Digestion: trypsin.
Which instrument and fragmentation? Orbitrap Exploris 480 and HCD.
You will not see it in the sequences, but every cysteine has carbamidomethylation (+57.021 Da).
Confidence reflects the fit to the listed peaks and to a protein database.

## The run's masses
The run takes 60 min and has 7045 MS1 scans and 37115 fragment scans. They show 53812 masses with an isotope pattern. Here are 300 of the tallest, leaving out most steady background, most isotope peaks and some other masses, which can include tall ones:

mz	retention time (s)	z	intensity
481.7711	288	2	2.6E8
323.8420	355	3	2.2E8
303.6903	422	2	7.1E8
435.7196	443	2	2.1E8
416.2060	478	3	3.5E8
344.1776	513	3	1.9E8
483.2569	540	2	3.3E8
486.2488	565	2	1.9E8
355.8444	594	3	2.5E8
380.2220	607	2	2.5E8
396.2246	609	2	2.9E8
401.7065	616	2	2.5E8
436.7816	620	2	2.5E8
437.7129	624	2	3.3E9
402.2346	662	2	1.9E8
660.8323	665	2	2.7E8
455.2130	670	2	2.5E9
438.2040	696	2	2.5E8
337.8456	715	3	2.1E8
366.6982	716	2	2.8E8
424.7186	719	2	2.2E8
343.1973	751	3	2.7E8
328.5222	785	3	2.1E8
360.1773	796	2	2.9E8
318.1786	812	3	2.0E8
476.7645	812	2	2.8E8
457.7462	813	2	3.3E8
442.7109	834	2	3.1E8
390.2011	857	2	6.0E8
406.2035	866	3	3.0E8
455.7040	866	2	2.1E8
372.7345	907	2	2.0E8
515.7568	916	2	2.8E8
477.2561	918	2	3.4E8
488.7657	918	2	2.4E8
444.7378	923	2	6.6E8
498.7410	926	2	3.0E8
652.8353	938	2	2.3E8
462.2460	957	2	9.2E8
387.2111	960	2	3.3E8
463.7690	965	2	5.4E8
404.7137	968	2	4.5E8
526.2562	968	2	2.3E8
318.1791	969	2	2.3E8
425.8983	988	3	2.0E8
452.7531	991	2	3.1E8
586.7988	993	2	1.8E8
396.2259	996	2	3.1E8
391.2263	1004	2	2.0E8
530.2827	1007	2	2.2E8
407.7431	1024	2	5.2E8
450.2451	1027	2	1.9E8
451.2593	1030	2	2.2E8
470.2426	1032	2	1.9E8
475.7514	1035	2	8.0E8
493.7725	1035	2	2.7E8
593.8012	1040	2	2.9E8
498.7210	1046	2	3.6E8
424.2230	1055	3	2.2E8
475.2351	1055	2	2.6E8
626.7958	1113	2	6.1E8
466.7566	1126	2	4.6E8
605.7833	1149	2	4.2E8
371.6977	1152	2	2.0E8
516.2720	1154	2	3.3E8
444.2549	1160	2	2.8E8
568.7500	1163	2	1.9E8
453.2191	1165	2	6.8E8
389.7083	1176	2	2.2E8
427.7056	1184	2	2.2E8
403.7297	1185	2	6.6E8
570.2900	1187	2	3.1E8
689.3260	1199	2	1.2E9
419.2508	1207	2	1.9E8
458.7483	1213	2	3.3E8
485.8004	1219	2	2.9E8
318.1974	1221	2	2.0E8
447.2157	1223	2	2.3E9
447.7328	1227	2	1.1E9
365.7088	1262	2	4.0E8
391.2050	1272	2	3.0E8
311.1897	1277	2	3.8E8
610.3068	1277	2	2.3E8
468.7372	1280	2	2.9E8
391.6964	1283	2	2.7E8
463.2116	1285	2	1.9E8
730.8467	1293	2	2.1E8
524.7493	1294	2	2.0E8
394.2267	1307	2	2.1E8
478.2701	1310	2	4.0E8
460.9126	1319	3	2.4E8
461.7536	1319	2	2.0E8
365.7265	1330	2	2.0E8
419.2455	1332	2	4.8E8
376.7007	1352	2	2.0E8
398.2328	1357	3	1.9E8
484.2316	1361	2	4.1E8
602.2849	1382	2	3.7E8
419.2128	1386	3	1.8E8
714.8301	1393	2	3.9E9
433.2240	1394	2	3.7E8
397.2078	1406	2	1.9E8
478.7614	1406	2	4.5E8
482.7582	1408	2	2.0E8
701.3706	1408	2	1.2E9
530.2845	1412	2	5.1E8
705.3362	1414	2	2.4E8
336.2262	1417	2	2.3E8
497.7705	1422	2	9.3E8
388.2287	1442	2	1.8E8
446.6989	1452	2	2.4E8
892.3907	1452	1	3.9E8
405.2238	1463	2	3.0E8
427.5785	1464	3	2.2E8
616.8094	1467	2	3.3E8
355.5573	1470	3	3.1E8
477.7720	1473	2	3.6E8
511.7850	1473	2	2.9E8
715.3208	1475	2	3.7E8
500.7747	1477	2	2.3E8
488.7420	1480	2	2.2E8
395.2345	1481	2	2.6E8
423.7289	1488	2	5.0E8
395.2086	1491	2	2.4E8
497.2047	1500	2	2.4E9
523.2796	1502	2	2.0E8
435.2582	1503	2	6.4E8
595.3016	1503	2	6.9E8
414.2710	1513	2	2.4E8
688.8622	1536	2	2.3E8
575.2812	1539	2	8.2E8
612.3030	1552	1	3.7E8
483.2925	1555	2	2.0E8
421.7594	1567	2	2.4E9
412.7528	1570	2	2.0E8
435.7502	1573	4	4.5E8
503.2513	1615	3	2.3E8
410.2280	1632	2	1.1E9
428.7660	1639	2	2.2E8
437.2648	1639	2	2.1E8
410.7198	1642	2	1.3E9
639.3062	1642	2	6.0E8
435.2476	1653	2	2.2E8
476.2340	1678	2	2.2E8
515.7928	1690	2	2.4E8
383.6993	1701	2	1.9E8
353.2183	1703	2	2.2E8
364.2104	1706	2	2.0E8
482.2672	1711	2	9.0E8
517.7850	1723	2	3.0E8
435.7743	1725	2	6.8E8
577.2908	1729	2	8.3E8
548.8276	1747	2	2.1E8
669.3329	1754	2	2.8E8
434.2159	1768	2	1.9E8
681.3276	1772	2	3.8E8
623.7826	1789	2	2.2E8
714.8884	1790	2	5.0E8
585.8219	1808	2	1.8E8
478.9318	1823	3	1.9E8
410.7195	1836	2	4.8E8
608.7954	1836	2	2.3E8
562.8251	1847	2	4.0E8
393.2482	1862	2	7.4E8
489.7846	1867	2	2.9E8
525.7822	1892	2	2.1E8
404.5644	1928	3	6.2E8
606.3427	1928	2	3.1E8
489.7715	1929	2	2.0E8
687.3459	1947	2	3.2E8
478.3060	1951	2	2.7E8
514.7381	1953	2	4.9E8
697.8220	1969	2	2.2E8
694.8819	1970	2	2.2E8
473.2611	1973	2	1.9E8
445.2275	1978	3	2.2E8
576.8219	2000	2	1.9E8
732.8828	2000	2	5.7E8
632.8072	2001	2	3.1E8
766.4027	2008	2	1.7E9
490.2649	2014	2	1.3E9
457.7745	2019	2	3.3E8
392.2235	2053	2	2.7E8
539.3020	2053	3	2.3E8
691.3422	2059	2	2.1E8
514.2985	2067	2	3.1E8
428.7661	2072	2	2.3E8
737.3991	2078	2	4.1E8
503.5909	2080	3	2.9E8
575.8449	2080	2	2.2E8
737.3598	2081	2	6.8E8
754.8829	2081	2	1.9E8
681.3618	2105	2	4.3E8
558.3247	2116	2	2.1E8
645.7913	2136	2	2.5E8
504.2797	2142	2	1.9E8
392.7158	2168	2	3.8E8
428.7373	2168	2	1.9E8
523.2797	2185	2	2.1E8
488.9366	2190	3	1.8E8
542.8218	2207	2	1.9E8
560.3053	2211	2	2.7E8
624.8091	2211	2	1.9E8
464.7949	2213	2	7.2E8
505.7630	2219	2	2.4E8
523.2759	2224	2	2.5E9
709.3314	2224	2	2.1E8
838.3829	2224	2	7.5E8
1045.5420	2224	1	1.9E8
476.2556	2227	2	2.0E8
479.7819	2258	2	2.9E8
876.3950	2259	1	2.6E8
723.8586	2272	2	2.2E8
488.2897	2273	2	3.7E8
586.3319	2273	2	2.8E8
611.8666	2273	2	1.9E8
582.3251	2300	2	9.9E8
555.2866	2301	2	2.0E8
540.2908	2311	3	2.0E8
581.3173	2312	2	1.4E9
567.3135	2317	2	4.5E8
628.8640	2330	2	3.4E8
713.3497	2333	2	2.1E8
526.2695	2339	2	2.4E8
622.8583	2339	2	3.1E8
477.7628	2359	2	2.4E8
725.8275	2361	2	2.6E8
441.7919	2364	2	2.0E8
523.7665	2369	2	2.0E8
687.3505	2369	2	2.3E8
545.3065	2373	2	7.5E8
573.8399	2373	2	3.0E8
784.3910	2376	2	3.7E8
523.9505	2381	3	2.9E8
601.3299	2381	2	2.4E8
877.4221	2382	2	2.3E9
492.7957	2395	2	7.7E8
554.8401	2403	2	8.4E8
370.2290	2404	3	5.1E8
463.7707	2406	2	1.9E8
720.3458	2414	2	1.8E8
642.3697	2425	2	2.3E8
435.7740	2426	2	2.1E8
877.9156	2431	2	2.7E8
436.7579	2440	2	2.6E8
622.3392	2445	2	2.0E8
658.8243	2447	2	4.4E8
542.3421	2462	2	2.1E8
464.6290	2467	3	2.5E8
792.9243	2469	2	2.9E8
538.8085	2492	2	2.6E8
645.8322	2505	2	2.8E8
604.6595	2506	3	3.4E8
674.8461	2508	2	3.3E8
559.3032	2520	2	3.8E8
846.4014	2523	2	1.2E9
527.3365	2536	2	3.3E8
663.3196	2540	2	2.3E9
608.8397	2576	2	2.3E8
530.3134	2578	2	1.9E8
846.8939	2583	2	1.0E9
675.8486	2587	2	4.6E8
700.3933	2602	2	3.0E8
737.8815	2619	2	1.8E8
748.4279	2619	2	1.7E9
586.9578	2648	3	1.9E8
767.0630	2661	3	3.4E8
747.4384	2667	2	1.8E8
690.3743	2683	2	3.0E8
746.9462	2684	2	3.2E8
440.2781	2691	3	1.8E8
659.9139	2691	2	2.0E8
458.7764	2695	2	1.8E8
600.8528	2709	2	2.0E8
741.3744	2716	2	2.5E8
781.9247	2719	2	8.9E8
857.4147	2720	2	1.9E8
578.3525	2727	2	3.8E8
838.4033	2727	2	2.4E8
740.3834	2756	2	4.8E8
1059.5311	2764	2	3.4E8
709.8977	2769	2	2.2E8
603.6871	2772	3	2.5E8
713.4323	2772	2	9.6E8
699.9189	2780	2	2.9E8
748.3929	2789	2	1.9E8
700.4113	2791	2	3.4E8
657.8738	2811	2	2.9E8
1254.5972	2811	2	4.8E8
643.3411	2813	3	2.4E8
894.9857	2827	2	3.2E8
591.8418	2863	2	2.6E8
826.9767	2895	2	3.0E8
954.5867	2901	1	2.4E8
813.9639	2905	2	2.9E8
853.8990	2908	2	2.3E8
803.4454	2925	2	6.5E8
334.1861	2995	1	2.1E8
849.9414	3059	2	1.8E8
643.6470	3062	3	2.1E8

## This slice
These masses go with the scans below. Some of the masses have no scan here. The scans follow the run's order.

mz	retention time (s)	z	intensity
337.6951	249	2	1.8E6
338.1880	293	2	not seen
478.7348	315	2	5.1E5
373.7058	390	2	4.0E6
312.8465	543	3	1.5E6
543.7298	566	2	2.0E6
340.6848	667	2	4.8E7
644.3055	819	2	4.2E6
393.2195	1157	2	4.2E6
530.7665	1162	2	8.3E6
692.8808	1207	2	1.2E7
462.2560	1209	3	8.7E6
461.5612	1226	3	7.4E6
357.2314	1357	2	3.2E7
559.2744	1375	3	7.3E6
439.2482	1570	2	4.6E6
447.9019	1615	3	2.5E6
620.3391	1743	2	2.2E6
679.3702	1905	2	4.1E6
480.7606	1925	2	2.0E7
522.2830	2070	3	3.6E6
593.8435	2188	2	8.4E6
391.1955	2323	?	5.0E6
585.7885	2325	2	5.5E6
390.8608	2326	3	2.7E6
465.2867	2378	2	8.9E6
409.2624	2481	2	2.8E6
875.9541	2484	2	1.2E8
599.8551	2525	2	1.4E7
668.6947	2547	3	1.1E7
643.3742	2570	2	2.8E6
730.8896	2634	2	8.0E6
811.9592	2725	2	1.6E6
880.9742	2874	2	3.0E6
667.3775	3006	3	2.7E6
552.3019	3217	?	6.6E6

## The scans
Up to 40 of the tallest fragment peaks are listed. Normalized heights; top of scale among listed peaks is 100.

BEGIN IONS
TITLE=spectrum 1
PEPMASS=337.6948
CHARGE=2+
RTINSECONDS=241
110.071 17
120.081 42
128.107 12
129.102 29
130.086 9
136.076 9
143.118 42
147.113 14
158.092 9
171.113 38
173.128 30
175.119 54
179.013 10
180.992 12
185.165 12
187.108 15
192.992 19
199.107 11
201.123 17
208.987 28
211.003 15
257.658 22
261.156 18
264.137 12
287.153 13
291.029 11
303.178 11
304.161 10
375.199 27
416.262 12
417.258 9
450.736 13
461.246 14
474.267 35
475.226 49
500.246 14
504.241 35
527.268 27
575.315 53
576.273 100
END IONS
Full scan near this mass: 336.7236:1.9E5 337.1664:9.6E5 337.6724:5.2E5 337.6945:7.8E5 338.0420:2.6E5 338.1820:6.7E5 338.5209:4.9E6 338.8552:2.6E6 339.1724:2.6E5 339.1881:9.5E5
Leading candidate: VTVNGGK
Match confidence: secure, 98%
Runners-up: n/a
Fragment ions: 129.102 (y1-H2O) | 130.086 (y1-NH3) | 147.113 (y1) | 173.128 (a2) | 187.108 (y2-NH3) | 201.123 (b2) | 261.156 (y3) | 375.199 (y4) | 474.267 (y5) | 575.315 (y6)

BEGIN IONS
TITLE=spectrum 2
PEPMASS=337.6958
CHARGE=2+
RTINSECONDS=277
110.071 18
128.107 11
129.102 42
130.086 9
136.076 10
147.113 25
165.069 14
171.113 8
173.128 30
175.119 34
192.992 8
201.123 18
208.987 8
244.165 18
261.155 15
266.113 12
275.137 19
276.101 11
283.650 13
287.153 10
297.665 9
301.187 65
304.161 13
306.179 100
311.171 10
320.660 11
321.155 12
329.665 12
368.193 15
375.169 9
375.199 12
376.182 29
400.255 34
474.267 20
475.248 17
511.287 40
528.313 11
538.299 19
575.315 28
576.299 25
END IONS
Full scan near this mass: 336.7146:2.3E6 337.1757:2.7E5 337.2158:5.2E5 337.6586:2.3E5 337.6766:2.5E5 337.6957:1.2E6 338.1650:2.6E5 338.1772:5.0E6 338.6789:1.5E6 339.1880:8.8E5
The same precursor as scan 1. The peaks in common include scan 1's b2, y1, y3, y4, y5 and y6.
Leading candidate: VTVNGGK
Match confidence: secure, 99%
Runners-up: n/a
Fragment ions: 129.102 (y1-H2O) | 130.086 (y1-NH3) | 147.113 (y1) | 173.128 (a2) | 201.123 (b2) | 261.155 (y3) | 375.199 (y4) | 474.267 (y5) | 575.315 (y6)

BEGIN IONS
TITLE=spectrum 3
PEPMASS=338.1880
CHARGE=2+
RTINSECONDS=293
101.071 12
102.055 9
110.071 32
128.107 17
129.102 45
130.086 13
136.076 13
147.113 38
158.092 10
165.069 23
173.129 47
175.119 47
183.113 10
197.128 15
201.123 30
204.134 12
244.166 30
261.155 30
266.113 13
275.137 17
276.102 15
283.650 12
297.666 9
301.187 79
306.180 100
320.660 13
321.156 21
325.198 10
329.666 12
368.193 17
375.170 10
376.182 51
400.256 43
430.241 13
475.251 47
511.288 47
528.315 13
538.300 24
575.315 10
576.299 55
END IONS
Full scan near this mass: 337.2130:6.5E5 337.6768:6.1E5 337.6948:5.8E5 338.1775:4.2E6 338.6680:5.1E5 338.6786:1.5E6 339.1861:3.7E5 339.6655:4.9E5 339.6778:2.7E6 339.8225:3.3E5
Against scan 2, this peptide measures about 0.98 Da heavier. The peaks in common include scan 2's b2, y1 and y3. Shifted by that mass: that scan's y4 to 376.182, y5 to 475.251, y6 to 576.299.
Leading candidate: VTVN(+0.98)GGK
Match confidence: secure, 99%
Runners-up: n/a
Fragment ions: 129.102 (y1-H2O) | 130.086 (y1-NH3) | 147.113 (y1) | 173.129 (a2) | 183.113 (b2-H2O) | 201.123 (b2) | 204.134 (y2) | 261.155 (y3) | 376.182 (y4) | 475.251 (y5) | 576.299 (y6)

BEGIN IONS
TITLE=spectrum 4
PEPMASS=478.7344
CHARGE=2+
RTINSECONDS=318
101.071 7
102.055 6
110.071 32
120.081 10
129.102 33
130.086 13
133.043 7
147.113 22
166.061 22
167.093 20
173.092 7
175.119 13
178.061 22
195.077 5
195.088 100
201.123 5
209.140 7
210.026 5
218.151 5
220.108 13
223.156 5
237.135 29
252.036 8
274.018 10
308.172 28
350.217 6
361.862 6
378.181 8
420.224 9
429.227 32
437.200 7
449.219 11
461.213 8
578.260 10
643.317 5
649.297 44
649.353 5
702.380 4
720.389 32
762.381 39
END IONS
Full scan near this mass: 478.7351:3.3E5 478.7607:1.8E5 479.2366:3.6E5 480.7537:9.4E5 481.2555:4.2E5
Leading candidate: GHIAEACAK
Match confidence: secure, 99%
Runners-up: n/a
Fragment ions: 102.055 (Imm-E) | 110.071 (Imm-H) | 129.102 (y1-H2O) | 130.086 (y1-NH3) | 133.043 (Imm-C(cam)) | 147.113 (y1) | 167.093 (a2) | 195.088 (b2) | 201.123 (y2-NH3) | 218.151 (y2) | 308.172 (b3) | 378.181 (y3) | 449.219 (y4) | 578.260 (y5) | 649.297 (y6) | 762.381 (y7)

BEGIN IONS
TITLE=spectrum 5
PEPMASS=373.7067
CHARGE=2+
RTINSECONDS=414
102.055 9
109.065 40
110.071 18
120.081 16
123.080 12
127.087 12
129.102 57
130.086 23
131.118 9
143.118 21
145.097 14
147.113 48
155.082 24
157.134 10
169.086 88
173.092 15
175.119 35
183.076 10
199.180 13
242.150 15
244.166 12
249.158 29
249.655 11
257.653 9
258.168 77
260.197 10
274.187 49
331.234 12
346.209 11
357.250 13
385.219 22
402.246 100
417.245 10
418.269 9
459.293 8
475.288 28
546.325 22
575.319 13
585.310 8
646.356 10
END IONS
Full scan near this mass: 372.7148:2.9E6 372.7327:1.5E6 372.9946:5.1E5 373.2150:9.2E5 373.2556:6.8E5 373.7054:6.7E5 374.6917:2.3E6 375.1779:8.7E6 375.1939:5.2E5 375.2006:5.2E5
Leading candidate: EAAGSALK
Match confidence: secure, 99%
Runners-up: n/a
Fragment ions: 102.055 (a1) | 129.102 (y1-H2O) | 130.086 (y1-NH3) | 147.113 (y1) | 173.092 (a2) | 183.076 (b2-H2O) | 260.197 (y2) | 331.234 (y3) | 418.269 (y4) | 475.288 (y5) | 546.325 (y6)

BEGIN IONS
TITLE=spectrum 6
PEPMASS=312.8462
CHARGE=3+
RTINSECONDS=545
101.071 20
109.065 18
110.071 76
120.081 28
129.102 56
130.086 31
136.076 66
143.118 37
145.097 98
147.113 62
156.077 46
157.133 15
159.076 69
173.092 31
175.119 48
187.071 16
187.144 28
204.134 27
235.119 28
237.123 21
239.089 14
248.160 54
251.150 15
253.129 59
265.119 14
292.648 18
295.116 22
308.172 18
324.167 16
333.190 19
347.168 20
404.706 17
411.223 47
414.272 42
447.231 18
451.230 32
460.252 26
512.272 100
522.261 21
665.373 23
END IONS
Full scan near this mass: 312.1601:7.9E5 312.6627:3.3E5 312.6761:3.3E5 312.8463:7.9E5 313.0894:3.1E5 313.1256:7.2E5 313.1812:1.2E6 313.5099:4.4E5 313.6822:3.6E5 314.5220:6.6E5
Leading candidate: TAVNHPLGK
Match confidence: secure, 99%
Runners-up: n/a
Fragment ions: 110.071 (Imm-H) | 129.102 (y1-H2O) | 130.086 (y1-NH3) | 145.097 (a2) | 147.113 (y1) | 173.092 (b2) | 204.134 (y2) | 253.129 (b5-H2O^2) | 333.190 (y6^2) | 414.272 (y4) | 665.373 (y6)

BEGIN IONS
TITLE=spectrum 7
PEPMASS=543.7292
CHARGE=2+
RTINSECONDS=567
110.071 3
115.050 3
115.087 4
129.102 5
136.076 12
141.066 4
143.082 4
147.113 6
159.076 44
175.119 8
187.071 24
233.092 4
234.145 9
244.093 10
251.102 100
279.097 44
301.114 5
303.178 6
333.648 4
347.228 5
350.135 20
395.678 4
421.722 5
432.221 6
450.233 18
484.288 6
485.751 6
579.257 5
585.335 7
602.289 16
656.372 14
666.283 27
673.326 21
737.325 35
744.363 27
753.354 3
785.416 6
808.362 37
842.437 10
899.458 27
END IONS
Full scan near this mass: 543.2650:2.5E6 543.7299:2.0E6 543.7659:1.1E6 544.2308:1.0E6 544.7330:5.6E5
Leading candidate: DYAASM(+15.99)EQR
Match confidence: secure, 99%
Runners-up: n/a
Fragment ions: 115.087 (internal AA-CO) | 136.076 (Imm-Y) | 141.066 (internal AS-H2O) | 143.082 (internal AA) | 159.076 (internal AS) | 175.119 (y1) | 251.102 (a2) | 279.097 (b2) | 303.178 (y2) | 333.648 (y5^2) | 350.135 (b3) | 395.678 (y7-H2O^2) | 432.221 (y3) | 579.257 (y4) | 602.289 (y5-CH4SO) | 666.283 (y5) | 673.326 (y6-CH4SO) | 737.325 (y6) | 744.363 (y7-CH4SO) | 808.362 (y7)
Likely interfering peptide: DAGGEATHLSK/2 at m/z 543.26, with 147.113 (y1) | 187.071 (b2) | 234.145 (y2) | 244.093 (b3) | 301.114 (b4) | 347.228 (y3) | 484.288 (y4) | 585.335 (y5) | 656.372 (y6) | 785.416 (y7) | 842.437 (y8) | 899.458 (y9)

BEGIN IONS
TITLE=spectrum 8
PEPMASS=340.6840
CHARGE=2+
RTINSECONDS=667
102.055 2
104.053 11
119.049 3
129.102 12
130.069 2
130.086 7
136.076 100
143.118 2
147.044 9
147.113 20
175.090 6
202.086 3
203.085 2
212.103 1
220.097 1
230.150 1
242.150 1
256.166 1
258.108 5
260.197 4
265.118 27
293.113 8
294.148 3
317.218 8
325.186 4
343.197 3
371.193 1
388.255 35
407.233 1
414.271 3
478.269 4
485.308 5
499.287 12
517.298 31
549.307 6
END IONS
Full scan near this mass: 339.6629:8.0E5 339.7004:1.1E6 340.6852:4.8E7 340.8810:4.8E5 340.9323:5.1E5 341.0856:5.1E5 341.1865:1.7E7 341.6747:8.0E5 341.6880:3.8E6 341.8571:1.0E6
Leading candidate: unknown

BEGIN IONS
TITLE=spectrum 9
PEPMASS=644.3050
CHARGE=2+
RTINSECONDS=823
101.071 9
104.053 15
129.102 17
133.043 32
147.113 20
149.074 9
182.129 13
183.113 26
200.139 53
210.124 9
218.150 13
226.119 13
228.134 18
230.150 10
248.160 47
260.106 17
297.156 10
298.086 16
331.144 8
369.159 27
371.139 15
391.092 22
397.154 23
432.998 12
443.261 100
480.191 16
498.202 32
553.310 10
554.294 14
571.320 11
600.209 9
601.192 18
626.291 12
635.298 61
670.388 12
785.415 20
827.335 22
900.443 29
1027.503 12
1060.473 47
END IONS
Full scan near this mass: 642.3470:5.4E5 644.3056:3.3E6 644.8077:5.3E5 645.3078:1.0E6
Leading candidate: QVCDDVQPQAK
Match confidence: secure, 99%
Runners-up: n/a
Fragment ions: 101.071 (a1) | 129.102 (y1-H2O) | 133.043 (Imm-C(cam)) | 147.113 (y1) | 200.139 (a2) | 210.124 (b2-H2O) | 218.150 (y2) | 226.119 (internal QP) | 228.134 (b2) | 260.106 (internal VC) | 297.156 (internal PQA) | 371.139 (b3-NH3) | 391.092 (internal CDD) | 443.261 (y4) | 554.294 (y5-NH3) | 571.320 (y5) | 600.209 (b5-H2O) | 601.192 (b5-NH3) | 635.298 (precursor-H2O^2) | 670.388 (y6) | 785.415 (y7) | 827.335 (b7-H2O) | 900.443 (y8) | 1060.473 (y9)

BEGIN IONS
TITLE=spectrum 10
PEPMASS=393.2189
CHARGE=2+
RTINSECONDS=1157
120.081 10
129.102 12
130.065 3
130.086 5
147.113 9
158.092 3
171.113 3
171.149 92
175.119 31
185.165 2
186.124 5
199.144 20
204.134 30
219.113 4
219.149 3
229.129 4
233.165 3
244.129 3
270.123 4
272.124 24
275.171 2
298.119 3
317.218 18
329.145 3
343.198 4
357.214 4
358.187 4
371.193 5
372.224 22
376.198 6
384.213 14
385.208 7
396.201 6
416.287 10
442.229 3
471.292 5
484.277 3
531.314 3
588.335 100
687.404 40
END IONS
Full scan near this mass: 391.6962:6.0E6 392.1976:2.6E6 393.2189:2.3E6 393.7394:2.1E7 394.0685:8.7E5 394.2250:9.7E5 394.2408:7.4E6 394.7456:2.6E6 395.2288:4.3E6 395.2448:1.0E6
Leading candidate: QWVPAGK
Match confidence: secure, 99%
Runners-up: n/a
Fragment ions: 129.102 (y1-H2O) | 130.086 (y1-NH3) | 147.113 (y1) | 186.124 (y2-H2O) | 204.134 (y2) | 275.171 (y3) | 298.119 (b2-NH3) | 372.224 (y4) | 384.213 (precursor-H2O^2) | 396.201 (b3-H2O) | 471.292 (y5)

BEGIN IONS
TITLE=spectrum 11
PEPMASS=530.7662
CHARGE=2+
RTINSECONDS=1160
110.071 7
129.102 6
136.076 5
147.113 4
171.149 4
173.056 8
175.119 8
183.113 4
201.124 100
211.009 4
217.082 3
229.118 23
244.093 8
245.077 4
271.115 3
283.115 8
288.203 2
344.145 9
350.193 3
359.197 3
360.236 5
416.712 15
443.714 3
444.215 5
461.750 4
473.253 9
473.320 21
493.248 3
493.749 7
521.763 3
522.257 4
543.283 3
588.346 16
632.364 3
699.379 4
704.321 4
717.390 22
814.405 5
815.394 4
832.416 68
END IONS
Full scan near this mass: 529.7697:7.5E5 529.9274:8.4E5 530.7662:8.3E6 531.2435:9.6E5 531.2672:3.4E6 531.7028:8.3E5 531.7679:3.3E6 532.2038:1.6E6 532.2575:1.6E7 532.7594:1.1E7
Leading candidate: DLDEDIRGK
Match confidence: secure, 99%
Runners-up: n/a
Fragment ions: 129.102 (y1-H2O) | 147.113 (y1) | 201.124 (a2) | 217.082 (internal DE-CO) | 229.118 (b2) | 245.077 (internal DE) | 344.145 (b3) | 350.193 (y6-H2O^2) | 359.197 (y6^2) | 360.236 (y3) | 416.712 (y7^2) | 473.253 (y8^2) | 473.320 (y4) | 521.763 (precursor-H2O^2) | 522.257 (precursor-NH3^2) | 588.346 (y5) | 699.379 (y6-H2O) | 717.390 (y6) | 814.405 (y7-H2O) | 815.394 (y7-NH3) | 832.416 (y7)

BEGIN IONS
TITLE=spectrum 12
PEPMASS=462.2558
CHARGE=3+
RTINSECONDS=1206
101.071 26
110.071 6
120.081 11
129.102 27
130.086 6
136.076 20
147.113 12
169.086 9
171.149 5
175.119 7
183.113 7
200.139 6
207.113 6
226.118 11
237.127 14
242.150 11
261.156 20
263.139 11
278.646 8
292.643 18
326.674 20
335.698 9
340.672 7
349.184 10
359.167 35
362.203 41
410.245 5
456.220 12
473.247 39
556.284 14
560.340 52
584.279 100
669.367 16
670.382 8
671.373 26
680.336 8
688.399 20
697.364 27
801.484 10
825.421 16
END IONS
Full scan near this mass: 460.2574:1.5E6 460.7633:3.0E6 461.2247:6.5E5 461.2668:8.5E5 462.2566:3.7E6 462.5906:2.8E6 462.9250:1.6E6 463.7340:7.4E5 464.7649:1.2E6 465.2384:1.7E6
Leading candidate: SRDPQLQVVTNK
Match confidence: secure, 99%
Runners-up: n/a
Fragment ions: 101.071 (Imm-Q) | 129.102 (y1-H2O) | 130.086 (y1-NH3) | 147.113 (y1) | 226.118 (internal PQ) | 242.150 (internal QL) | 261.156 (y2) | 292.643 (b5^2) | 335.698 (y6-H2O^2) | 340.672 (b6-NH3^2) | 349.184 (b6^2) | 359.167 (b3) | 362.203 (y3) | 456.220 (b4) | 556.284 (a5) | 560.340 (y5) | 584.279 (b5) | 669.367 (a6) | 670.382 (y6-H2O) | 671.373 (y6-NH3) | 680.336 (b6-NH3) | 688.399 (y6) | 697.364 (b6) | 801.484 (y7) | 825.421 (b7)

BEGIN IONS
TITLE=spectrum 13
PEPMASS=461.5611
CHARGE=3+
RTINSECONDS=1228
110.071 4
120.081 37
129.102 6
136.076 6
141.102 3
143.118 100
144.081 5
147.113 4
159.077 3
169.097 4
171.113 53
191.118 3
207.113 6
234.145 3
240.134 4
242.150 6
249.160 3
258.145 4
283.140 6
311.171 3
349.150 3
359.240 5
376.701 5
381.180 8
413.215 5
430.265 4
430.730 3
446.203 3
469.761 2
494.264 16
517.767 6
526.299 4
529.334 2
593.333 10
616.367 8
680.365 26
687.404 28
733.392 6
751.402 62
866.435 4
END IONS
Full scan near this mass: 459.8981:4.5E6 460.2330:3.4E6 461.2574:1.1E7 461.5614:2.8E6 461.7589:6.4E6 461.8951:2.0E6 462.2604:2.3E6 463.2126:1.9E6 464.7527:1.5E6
Leading candidate: FSNPANPEIHEK
Match confidence: probable, 95%
Runners-up: n/a
Fragment ions: 110.071 (Imm-H) | 120.081 (Imm-F) | 129.102 (y1-H2O) | 147.113 (y1) | 207.113 (y3^2) | 258.145 (y2-H2O) | 349.150 (b3) | 376.701 (y6^2) | 413.215 (y3) | 446.203 (b4) | 517.767 (y9^2) | 526.299 (y4) | 866.435 (y7)

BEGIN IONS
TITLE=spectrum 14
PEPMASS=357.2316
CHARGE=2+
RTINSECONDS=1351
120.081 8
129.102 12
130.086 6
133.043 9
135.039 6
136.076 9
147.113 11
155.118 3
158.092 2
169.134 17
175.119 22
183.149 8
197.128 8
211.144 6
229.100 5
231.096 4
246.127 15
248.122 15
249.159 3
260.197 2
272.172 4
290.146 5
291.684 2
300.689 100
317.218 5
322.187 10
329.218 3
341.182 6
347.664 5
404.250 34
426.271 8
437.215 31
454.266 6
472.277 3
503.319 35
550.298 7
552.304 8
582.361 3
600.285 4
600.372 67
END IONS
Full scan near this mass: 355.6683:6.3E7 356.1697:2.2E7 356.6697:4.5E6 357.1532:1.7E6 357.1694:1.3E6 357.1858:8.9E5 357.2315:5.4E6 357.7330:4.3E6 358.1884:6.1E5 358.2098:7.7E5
Leading candidate: LPVSGLK
Match confidence: secure, 99%
Runners-up: n/a
Fragment ions: 129.102 (y1-H2O) | 130.086 (y1-NH3) | 147.113 (y1) | 169.134 (internal PV-CO) | 183.149 (a2) | 197.128 (internal PV) | 211.144 (b2) | 260.197 (y2) | 291.684 (y6-H2O^2) | 300.689 (y6^2) | 317.218 (y3) | 341.182 (internal PVSG) | 404.250 (y4) | 426.271 (a5) | 454.266 (b5) | 503.319 (y5) | 582.361 (y6-H2O) | 600.372 (y6)

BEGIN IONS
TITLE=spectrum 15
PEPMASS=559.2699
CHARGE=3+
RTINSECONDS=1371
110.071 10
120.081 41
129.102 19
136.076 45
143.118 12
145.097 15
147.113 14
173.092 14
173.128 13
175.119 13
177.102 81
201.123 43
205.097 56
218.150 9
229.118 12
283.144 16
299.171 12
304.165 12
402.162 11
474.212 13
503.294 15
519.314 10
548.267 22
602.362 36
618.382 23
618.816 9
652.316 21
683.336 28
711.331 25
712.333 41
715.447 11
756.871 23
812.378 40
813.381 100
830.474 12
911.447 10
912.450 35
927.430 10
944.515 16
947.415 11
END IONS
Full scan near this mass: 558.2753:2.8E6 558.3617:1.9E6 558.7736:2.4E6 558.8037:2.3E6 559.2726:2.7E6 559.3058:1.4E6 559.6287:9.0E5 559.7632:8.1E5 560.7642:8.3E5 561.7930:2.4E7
Leading candidate: YFEARPYPPGEHGR
Match confidence: secure, 99%
Runners-up: n/a
Fragment ions: 110.071 (Imm-H) | 120.081 (Imm-F) | 136.076 (Imm-Y) | 175.119 (y1) | 283.144 (a2) | 618.816 (y11^2) | 652.316 (y6) | 683.336 (y12^2) | 756.871 (y13^2) | 927.430 (b7)
Likely interfering peptide: GFVTYSNEAK/2 at m/z 558.27, with 147.113 (y1) | 205.097 (b2) | 218.150 (y2) | 304.165 (b3) | 548.267 (y5) | 711.331 (y6) | 812.378 (y7) | 911.447 (y8)

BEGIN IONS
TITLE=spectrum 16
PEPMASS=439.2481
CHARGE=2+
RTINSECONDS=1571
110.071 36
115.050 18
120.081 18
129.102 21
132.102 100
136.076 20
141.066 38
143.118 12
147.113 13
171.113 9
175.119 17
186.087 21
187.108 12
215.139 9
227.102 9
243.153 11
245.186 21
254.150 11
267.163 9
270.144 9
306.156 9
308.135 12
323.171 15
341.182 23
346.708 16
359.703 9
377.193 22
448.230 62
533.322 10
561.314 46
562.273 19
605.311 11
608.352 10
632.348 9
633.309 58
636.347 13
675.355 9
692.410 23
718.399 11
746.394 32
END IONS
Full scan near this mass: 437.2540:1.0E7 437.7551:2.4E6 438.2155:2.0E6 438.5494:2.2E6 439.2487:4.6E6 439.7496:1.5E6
Leading candidate: GGAPAHAALL
Match confidence: secure, 98%
Runners-up: n/a
Fragment ions: 110.071 (Imm-H) | 115.050 (b2) | 132.102 (y1) | 186.087 (b3) | 245.186 (y2) | 306.156 (internal PAH) | 346.708 (y7^2) | 377.193 (internal APAH) | 448.230 (internal PAHAA) | 561.314 (internal PAHAAL) | 562.273 (b7) | 605.311 (a8) | 633.309 (b8) | 692.410 (y7) | 718.399 (a9) | 746.394 (b9)

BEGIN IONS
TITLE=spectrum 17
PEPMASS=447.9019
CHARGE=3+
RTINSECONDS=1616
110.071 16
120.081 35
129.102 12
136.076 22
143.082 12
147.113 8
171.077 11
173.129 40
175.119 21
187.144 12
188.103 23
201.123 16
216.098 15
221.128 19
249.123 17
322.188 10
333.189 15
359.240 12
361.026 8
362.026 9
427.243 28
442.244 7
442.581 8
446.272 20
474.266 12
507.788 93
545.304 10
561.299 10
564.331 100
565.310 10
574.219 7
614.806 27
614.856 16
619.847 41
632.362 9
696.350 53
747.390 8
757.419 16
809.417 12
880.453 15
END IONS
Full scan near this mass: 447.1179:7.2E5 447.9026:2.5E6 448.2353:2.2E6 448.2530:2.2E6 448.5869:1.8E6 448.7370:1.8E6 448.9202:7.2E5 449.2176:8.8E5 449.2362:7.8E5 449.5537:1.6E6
Leading candidate: LGGPHATYADLAR
Match confidence: secure, 99%
Runners-up: n/a
Fragment ions: 110.071 (Imm-H) | 136.076 (Imm-Y) | 175.119 (y1) | 359.240 (y3) | 474.266 (y4) | 545.304 (y5) | 614.806 (y12^2) | 809.417 (y7) | 880.453 (y8)

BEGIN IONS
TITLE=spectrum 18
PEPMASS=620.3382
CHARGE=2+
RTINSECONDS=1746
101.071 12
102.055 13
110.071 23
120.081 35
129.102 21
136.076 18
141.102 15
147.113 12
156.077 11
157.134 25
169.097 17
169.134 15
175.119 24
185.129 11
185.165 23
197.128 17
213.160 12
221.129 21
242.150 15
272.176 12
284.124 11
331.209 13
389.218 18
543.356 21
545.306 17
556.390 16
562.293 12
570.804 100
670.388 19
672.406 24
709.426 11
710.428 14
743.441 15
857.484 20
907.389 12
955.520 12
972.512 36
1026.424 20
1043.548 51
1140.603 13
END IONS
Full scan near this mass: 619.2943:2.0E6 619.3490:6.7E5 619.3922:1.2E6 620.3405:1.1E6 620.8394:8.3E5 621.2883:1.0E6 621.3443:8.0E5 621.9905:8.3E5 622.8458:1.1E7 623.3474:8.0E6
Leading candidate: VPADNAELVGVR
Match confidence: secure, 99%
Runners-up: n/a
Fragment ions: 102.055 (Imm-E) | 141.102 (internal PA-CO) | 169.097 (internal PA) | 169.134 (a2) | 175.119 (y1) | 185.165 (internal LV-CO) | 197.128 (b2) | 213.160 (internal LV) | 284.124 (internal PAD) | 331.209 (y3) | 543.356 (y5) | 562.293 (y11-NH3^2) | 570.804 (y11^2) | 672.406 (y6) | 743.441 (y7) | 857.484 (y8) | 972.512 (y9) | 1043.548 (y10) | 1140.603 (y11)

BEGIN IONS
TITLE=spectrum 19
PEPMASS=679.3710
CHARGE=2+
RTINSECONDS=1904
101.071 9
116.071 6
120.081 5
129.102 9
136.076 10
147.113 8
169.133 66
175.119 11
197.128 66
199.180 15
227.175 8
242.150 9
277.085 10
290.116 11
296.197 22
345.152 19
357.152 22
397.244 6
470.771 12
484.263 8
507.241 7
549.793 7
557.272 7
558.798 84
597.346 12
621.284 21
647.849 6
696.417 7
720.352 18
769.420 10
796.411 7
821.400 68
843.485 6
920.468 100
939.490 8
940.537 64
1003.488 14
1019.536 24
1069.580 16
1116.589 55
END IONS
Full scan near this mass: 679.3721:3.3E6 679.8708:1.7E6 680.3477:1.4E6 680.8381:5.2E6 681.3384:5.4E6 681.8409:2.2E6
Leading candidate: AGIPVVTVNSGSEK
Match confidence: secure, 99%
Runners-up: n/a
Fragment ions: 101.071 (a2) | 129.102 (y1-H2O) | 147.113 (y1) | 169.133 (internal PV-CO) | 197.128 (internal PV) | 242.150 (b3) | 296.197 (internal PVV) | 397.244 (internal PVVT) | 507.241 (y5) | 549.793 (y11-H2O^2) | 558.798 (y11^2) | 621.284 (y6) | 720.352 (y7) | 821.400 (y8) | 920.468 (y9) | 1019.536 (y10) | 1116.589 (y11)

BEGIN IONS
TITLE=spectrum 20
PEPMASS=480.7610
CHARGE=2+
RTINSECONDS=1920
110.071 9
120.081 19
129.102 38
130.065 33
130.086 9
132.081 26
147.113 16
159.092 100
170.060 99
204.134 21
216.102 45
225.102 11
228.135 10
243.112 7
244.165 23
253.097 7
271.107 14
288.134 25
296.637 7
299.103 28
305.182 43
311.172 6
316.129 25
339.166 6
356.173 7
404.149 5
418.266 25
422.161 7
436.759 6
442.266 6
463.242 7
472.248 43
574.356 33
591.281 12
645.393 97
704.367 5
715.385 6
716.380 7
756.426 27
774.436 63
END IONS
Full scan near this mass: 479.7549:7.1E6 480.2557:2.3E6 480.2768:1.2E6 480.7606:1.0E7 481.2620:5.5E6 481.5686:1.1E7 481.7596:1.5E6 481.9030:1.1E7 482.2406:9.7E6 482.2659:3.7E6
Leading candidate: WEAGVLTGK
Match confidence: secure, 99%
Runners-up: n/a
Fragment ions: 129.102 (y1-H2O) | 130.086 (y1-NH3) | 147.113 (y1) | 159.092 (Imm-W) | 204.134 (y2) | 228.135 (internal AGV) | 288.134 (a2) | 305.182 (y3) | 316.129 (b2) | 418.266 (y4) | 472.248 (precursor-NH3^2) | 574.356 (y6) | 645.393 (y7) | 756.426 (y8-H2O) | 774.436 (y8)

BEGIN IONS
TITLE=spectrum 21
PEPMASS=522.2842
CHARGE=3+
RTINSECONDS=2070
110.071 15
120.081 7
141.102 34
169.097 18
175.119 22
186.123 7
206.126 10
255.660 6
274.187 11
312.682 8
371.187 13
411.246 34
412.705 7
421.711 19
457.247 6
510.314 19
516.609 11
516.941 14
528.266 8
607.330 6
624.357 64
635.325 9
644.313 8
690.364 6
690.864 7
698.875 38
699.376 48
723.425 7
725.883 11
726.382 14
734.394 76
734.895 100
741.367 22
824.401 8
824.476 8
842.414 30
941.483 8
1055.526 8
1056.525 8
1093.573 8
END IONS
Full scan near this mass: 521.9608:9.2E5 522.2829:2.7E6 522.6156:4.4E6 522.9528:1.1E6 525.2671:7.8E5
Leading candidate: PAFRPGDTVNVHVR
Match confidence: secure, 99%
Runners-up: n/a
Fragment ions: 110.071 (Imm-H) | 120.081 (Imm-F) | 141.102 (a2) | 169.097 (b2) | 175.119 (y1) | 206.126 (y3^2) | 255.660 (y4^2) | 274.187 (y2) | 312.682 (y5^2) | 371.187 (b7^2) | 411.246 (y3) | 412.705 (b8-H2O^2) | 421.711 (b8^2) | 510.314 (y4) | 516.609 (precursor-NH3^3) | 516.941 (precursor-NH3^3 iso1) | 528.266 (b10^2) | 607.330 (y5-NH3) | 624.357 (y5) | 690.364 (y12-NH3^2) | 690.864 (y12-NH3^2 iso1) | 698.875 (y12^2) | 699.376 (y12^2 iso1) | 723.425 (y6) | 725.883 (y13-NH3^2) | 726.382 (y13-NH3^2 iso1) | 734.394 (y13^2) | 734.895 (y13^2 iso1) | 741.367 (b7) | 824.401 (b8-H2O) | 824.476 (y7) | 842.414 (b8) | 941.483 (b9) | 1055.526 (b10) | 1056.525 (b10 iso1) | 1093.573 (y10)

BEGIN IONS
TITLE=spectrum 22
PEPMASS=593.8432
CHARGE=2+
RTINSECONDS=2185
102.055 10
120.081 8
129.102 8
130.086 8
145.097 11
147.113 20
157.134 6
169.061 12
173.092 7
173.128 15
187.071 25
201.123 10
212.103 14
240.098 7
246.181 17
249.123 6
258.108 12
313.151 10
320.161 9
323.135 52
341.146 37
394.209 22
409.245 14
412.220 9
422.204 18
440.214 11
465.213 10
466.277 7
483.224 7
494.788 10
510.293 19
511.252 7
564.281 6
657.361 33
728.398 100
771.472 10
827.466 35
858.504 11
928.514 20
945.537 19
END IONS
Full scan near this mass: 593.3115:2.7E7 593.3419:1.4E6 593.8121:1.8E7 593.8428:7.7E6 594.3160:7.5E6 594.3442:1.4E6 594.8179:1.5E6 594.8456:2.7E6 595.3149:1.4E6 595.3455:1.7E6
Leading candidate: AGISSGAAVAAALK
Match confidence: probable, 90%
Runners-up: n/a
Fragment ions: 129.102 (y1-H2O) | 130.086 (y1-NH3) | 147.113 (y1) | 771.472 (y9) | 858.504 (y10) | 928.514 (y11-NH3) | 945.537 (y11)

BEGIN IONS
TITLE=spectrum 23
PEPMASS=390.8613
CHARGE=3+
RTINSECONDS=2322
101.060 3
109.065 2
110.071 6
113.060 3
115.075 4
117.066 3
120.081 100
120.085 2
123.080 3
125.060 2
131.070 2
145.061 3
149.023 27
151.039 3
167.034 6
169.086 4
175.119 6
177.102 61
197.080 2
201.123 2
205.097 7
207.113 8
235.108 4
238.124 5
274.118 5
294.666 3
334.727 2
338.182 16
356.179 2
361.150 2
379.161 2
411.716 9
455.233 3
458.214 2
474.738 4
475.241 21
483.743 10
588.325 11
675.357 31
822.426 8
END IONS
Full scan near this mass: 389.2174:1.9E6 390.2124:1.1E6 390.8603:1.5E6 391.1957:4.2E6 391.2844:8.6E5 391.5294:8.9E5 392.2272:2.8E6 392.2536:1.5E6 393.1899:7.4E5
Leading candidate: GFGSFSLHYR
Match confidence: secure, 99%
Runners-up: n/a
Fragment ions: 110.071 (Imm-H) | 117.066 (internal GS-CO) | 120.081 (Imm-F) | 145.061 (internal GS) | 175.119 (y1) | 177.102 (a2) | 201.123 (internal SL) | 205.097 (b2) | 207.113 (internal SF-CO) | 235.108 (internal SF) | 238.124 (y3^2) | 294.666 (y4^2) | 338.182 (y2) | 379.161 (internal GSFS) | 411.716 (y6^2) | 455.233 (y7^2) | 458.214 (y3-NH3) | 474.738 (y8-H2O^2) | 475.241 (y3) | 483.743 (y8^2) | 588.325 (y4) | 675.357 (y5) | 822.426 (y6)

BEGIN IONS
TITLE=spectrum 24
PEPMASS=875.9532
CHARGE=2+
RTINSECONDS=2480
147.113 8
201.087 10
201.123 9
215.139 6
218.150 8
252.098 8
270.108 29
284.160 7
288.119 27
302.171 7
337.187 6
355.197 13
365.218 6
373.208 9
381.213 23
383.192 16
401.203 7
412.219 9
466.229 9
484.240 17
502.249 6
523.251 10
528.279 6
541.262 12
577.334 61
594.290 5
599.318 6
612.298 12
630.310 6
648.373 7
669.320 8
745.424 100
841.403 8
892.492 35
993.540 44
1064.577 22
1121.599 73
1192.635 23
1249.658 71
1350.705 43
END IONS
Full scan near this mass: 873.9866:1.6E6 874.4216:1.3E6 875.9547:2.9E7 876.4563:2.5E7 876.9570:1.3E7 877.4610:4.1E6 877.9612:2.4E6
Leading candidate: unidentified

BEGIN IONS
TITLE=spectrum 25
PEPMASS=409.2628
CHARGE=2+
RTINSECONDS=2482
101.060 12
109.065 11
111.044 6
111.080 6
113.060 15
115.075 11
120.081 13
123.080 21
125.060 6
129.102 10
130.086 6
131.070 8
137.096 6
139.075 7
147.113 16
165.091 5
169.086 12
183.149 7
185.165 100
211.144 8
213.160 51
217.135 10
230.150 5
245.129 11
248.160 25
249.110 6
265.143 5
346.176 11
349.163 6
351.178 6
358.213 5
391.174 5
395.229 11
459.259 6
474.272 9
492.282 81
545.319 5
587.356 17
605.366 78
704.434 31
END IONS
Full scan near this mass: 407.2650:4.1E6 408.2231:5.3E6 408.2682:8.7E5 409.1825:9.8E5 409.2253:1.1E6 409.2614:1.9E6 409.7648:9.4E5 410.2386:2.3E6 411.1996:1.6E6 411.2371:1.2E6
Leading candidate: IVLPFTK
Match confidence: secure, 99%
Runners-up: n/a
Fragment ions: 120.081 (Imm-F) | 129.102 (y1-H2O) | 130.086 (y1-NH3) | 147.113 (y1) | 183.149 (internal LP-CO) | 185.165 (a2) | 211.144 (internal LP) | 213.160 (b2) | 217.135 (internal PF-CO) | 230.150 (y2-H2O) | 245.129 (internal PF) | 248.160 (y2) | 346.176 (internal PFT) | 358.213 (internal LPF) | 395.229 (y3) | 459.259 (internal LPFT) | 474.272 (y4-H2O) | 492.282 (y4) | 587.356 (y5-H2O) | 605.366 (y5) | 704.434 (y6)

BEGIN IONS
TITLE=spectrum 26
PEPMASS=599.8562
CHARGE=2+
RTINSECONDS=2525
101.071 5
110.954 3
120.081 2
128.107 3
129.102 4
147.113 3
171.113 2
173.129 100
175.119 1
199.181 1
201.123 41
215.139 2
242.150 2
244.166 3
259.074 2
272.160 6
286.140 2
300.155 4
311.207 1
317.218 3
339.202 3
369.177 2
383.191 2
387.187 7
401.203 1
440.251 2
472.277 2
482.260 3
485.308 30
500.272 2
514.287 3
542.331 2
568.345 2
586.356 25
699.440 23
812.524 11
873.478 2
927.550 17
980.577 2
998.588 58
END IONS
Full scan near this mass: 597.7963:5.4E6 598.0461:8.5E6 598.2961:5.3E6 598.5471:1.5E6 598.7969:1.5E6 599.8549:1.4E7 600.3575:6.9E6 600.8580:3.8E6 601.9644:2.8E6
Leading candidate: TVADLITPAGLK
Match confidence: secure, 99%
Runners-up: n/a
Fragment ions: 129.102 (y1-H2O) | 147.113 (y1) | 171.113 (internal VA) | 173.129 (a2) | 201.123 (b2) | 215.139 (internal IT) | 242.150 (internal AGL) | 244.166 (a3) | 272.160 (b3) | 286.140 (internal VAD) | 300.155 (internal ADL) | 317.218 (y3) | 339.202 (internal PAGL) | 369.177 (b4-H2O) | 387.187 (b4) | 472.277 (a5) | 482.260 (b5-H2O) | 485.308 (y5) | 500.272 (b5) | 568.345 (y6-H2O) | 586.356 (y6) | 699.440 (y7) | 812.524 (y8) | 927.550 (y9) | 980.577 (y10-H2O) | 998.588 (y10)

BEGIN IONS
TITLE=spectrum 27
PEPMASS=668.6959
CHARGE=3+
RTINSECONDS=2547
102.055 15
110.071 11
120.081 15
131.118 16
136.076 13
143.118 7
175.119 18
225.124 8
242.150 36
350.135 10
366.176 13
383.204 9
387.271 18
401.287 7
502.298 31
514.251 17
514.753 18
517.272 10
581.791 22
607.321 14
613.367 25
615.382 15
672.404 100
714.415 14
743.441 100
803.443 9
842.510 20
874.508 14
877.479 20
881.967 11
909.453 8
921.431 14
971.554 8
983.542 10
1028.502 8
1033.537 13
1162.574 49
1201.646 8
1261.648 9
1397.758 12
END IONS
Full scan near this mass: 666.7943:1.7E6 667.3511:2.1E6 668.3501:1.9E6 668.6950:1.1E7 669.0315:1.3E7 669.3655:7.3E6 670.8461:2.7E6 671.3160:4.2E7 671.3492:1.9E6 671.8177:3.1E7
Leading candidate: LQVEHPVTEEVAGIDLVR
Match confidence: secure, 99%
Runners-up: n/a
Fragment ions: 102.055 (Imm-E) | 110.071 (Imm-H) | 175.119 (y1) | 225.124 (b2-NH3) | 242.150 (b2) | 366.176 (internal VEH) | 387.271 (y3) | 502.298 (y4) | 517.272 (b9^2) | 581.791 (b10^2) | 607.321 (b5) | 615.382 (y5) | 672.404 (y6) | 743.441 (y7) | 803.443 (b7) | 842.510 (y8) | 881.967 (y16^2) | 971.554 (y9) | 1033.537 (b9) | 1162.574 (b10) | 1201.646 (y11) | 1261.648 (b11) | 1397.758 (y13)
Likely interfering peptide: KTHNQGVFDVYTPDILR/3 at m/z 668.35, with 401.287 (y3) | 613.367 (y5) | 714.415 (y6) | 877.479 (y7)

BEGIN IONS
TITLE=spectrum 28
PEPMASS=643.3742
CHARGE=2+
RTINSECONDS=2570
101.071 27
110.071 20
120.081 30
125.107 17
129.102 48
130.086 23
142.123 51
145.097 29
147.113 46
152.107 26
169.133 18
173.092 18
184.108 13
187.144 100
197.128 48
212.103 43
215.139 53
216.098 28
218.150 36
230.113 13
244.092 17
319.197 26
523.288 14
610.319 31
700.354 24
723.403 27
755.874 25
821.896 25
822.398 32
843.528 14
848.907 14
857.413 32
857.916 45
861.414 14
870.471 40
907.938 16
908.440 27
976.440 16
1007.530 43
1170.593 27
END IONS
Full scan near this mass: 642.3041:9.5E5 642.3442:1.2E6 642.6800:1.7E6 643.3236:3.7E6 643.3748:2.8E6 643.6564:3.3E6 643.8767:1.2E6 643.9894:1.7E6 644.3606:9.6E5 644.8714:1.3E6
Leading candidate: NTNITGVIVNKL
Match confidence: uncertain, 40%
Runners-up: LTAEDVVNAILK [outside chance, 10%]; another sequence or form [uncertain, 50%]
More than one peptide fits the precursor and some of the fragments.
Fragment ions (best match): 216.098 (b2) | 700.354 (b7) | 843.528 (y8)

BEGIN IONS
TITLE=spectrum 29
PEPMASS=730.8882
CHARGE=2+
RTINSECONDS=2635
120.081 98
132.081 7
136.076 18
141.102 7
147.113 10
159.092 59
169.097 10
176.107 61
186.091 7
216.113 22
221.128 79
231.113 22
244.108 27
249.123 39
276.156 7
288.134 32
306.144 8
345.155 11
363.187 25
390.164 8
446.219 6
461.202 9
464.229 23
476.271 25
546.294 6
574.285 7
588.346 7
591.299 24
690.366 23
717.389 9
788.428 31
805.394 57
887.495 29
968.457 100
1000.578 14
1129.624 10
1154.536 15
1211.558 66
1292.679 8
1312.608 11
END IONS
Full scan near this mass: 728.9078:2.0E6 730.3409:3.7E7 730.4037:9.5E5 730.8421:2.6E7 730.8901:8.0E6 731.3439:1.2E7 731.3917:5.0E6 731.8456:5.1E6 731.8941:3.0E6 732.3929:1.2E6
Leading candidate: APYELVAETAALGR
Match confidence: secure, 99%
Runners-up: n/a
Fragment ions: 136.076 (Imm-Y) | 141.102 (a2) | 169.097 (b2) | 461.202 (b4) | 546.294 (a5) | 574.285 (b5) | 588.346 (y6) | 717.389 (y7) | 788.428 (y8) | 887.495 (y9) | 1000.578 (y10) | 1129.624 (y11) | 1292.679 (y12)
Likely interfering peptide: FTGWYDVDLSEK/2 at m/z 730.34, with 147.113 (y1) | 249.123 (b2) | 276.156 (y2) | 306.144 (b3) | 363.187 (y3) | 476.271 (y4) | 591.299 (y5) | 690.366 (y6) | 805.394 (y7) | 968.457 (y8) | 1154.536 (y9) | 1211.558 (y10) | 1312.608 (y11)

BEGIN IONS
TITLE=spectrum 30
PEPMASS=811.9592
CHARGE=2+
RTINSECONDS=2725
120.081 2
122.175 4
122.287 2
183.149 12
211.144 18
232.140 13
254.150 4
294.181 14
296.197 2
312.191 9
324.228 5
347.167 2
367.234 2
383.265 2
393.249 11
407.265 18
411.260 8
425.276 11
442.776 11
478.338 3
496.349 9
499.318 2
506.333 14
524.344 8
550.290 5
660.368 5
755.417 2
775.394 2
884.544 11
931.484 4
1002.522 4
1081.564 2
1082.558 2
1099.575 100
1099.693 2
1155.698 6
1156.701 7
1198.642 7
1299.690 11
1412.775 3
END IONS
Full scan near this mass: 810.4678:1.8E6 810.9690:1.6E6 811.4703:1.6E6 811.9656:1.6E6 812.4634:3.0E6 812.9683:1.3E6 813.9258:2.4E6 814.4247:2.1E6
Leading candidate: LPITVPAGVDVTIDGR
Match confidence: secure, 99%
Runners-up: n/a
Fragment ions: 183.149 (a2) | 211.144 (b2) | 232.140 (y2) | 294.181 (internal PIT-H2O) | 312.191 (internal PIT) | 324.228 (b3) | 347.167 (y3) | 407.265 (b4-H2O) | 411.260 (internal PITV) | 425.276 (b4) | 496.349 (a5) | 506.333 (b5-H2O) | 524.344 (b5) | 550.290 (y11^2) | 660.368 (y6) | 755.417 (y15^2) | 775.394 (y7) | 931.484 (y9) | 1002.522 (y10) | 1081.564 (y11-H2O) | 1082.558 (y11-H2O iso1) | 1099.575 (y11) | 1198.642 (y12) | 1299.690 (y13) | 1412.775 (y14)

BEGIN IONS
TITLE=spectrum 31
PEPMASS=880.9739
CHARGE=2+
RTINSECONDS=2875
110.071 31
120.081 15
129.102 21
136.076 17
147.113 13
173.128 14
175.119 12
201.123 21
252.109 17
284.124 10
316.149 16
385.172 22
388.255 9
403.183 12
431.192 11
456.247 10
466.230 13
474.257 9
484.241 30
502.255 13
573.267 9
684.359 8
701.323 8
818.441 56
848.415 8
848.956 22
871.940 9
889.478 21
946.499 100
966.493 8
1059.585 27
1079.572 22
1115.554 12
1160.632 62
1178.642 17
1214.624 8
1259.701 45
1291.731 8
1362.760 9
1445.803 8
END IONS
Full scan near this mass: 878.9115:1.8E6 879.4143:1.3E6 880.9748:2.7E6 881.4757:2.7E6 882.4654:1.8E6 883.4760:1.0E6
Leading candidate: SLDSVVTLGAPFADAAVK
Match confidence: secure, 99%
Runners-up: n/a
Fragment ions: 120.081 (Imm-F) | 129.102 (y1-H2O) | 147.113 (y1) | 173.128 (a2) | 201.123 (b2) | 316.149 (b3) | 385.172 (b4-H2O) | 388.255 (y4) | 403.183 (b4) | 431.192 (internal PFAD) | 474.257 (a5) | 484.241 (b5-H2O) | 502.255 (b5) | 573.267 (internal PFADAA) | 684.359 (b7-H2O) | 818.441 (y8) | 889.478 (y9) | 946.499 (y10) | 1059.585 (y11) | 1160.632 (y12) | 1259.701 (y13) | 1445.803 (y15)

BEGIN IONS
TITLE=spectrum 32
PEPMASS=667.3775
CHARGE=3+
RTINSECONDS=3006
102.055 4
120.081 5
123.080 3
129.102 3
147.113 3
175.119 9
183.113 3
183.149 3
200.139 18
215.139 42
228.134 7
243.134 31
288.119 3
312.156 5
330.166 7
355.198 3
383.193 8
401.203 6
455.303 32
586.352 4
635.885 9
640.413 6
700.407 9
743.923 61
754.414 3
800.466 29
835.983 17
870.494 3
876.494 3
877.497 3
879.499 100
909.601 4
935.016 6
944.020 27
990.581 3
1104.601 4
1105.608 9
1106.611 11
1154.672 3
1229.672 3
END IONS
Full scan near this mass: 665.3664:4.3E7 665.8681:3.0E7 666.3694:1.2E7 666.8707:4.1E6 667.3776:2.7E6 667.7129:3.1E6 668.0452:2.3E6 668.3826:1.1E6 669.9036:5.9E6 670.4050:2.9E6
Leading candidate: IESAISEVFDLRPAAIIR
Match confidence: secure, 99%
Runners-up: n/a
Fragment ions: 102.055 (Imm-E) | 120.081 (Imm-F) | 175.119 (y1) | 215.139 (a2) | 243.134 (b2) | 288.119 (internal ESA) | 312.156 (b3-H2O) | 330.166 (b3) | 383.193 (b4-H2O) | 401.203 (b4) | 455.303 (y8^2) | 586.352 (y10^2) | 635.885 (y11^2) | 640.413 (y6) | 700.407 (y12^2) | 743.923 (y13^2) | 800.466 (y14^2) | 835.983 (y15^2) | 870.494 (y16-H2O^2) | 879.499 (y16^2) | 909.601 (y8) | 935.016 (y17-H2O^2) | 944.020 (y17^2) | 1154.672 (y10-NH3)

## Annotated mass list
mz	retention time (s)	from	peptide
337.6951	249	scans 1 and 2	VTVNGGK
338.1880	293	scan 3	VTVN(+0.98)GGK
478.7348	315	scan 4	GHIAEACAK
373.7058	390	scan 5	EAAGSALK
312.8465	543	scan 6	TAVNHPLGK
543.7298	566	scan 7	DYAASM(+15.99)EQR
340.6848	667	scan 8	unknown
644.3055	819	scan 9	QVCDDVQPQAK
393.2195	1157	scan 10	QWVPAGK
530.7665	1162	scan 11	DLDEDIRGK
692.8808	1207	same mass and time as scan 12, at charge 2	SRDPQLQVVTNK
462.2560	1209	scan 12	SRDPQLQVVTNK
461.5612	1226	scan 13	FSNPANPEIHEK
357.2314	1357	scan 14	LPVSGLK
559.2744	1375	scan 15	YFEARPYPPGEHGR
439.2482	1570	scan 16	GGAPAHAALL
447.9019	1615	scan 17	LGGPHATYADLAR
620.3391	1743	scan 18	VPADNAELVGVR
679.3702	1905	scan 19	AGIPVVTVNSGSEK
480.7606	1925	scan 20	WEAGVLTGK
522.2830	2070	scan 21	PAFRPGDTVNVHVR
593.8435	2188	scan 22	AGISSGAAVAAALK
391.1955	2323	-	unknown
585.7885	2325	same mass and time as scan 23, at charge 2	GFGSFSLHYR
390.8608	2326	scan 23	GFGSFSLHYR
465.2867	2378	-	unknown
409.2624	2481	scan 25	IVLPFTK
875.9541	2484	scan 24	unknown
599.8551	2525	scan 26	TVADLITPAGLK
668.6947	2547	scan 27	LQVEHPVTEEVAGIDLVR
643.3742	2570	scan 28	NTNITGVIVNKL (only a guess)
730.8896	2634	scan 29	APYELVAETAALGR
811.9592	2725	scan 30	LPITVPAGVDVTIDGR
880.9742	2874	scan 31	SLDSVVTLGAPFADAAVK
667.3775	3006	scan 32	IESAISEVFDLRPAAIIR
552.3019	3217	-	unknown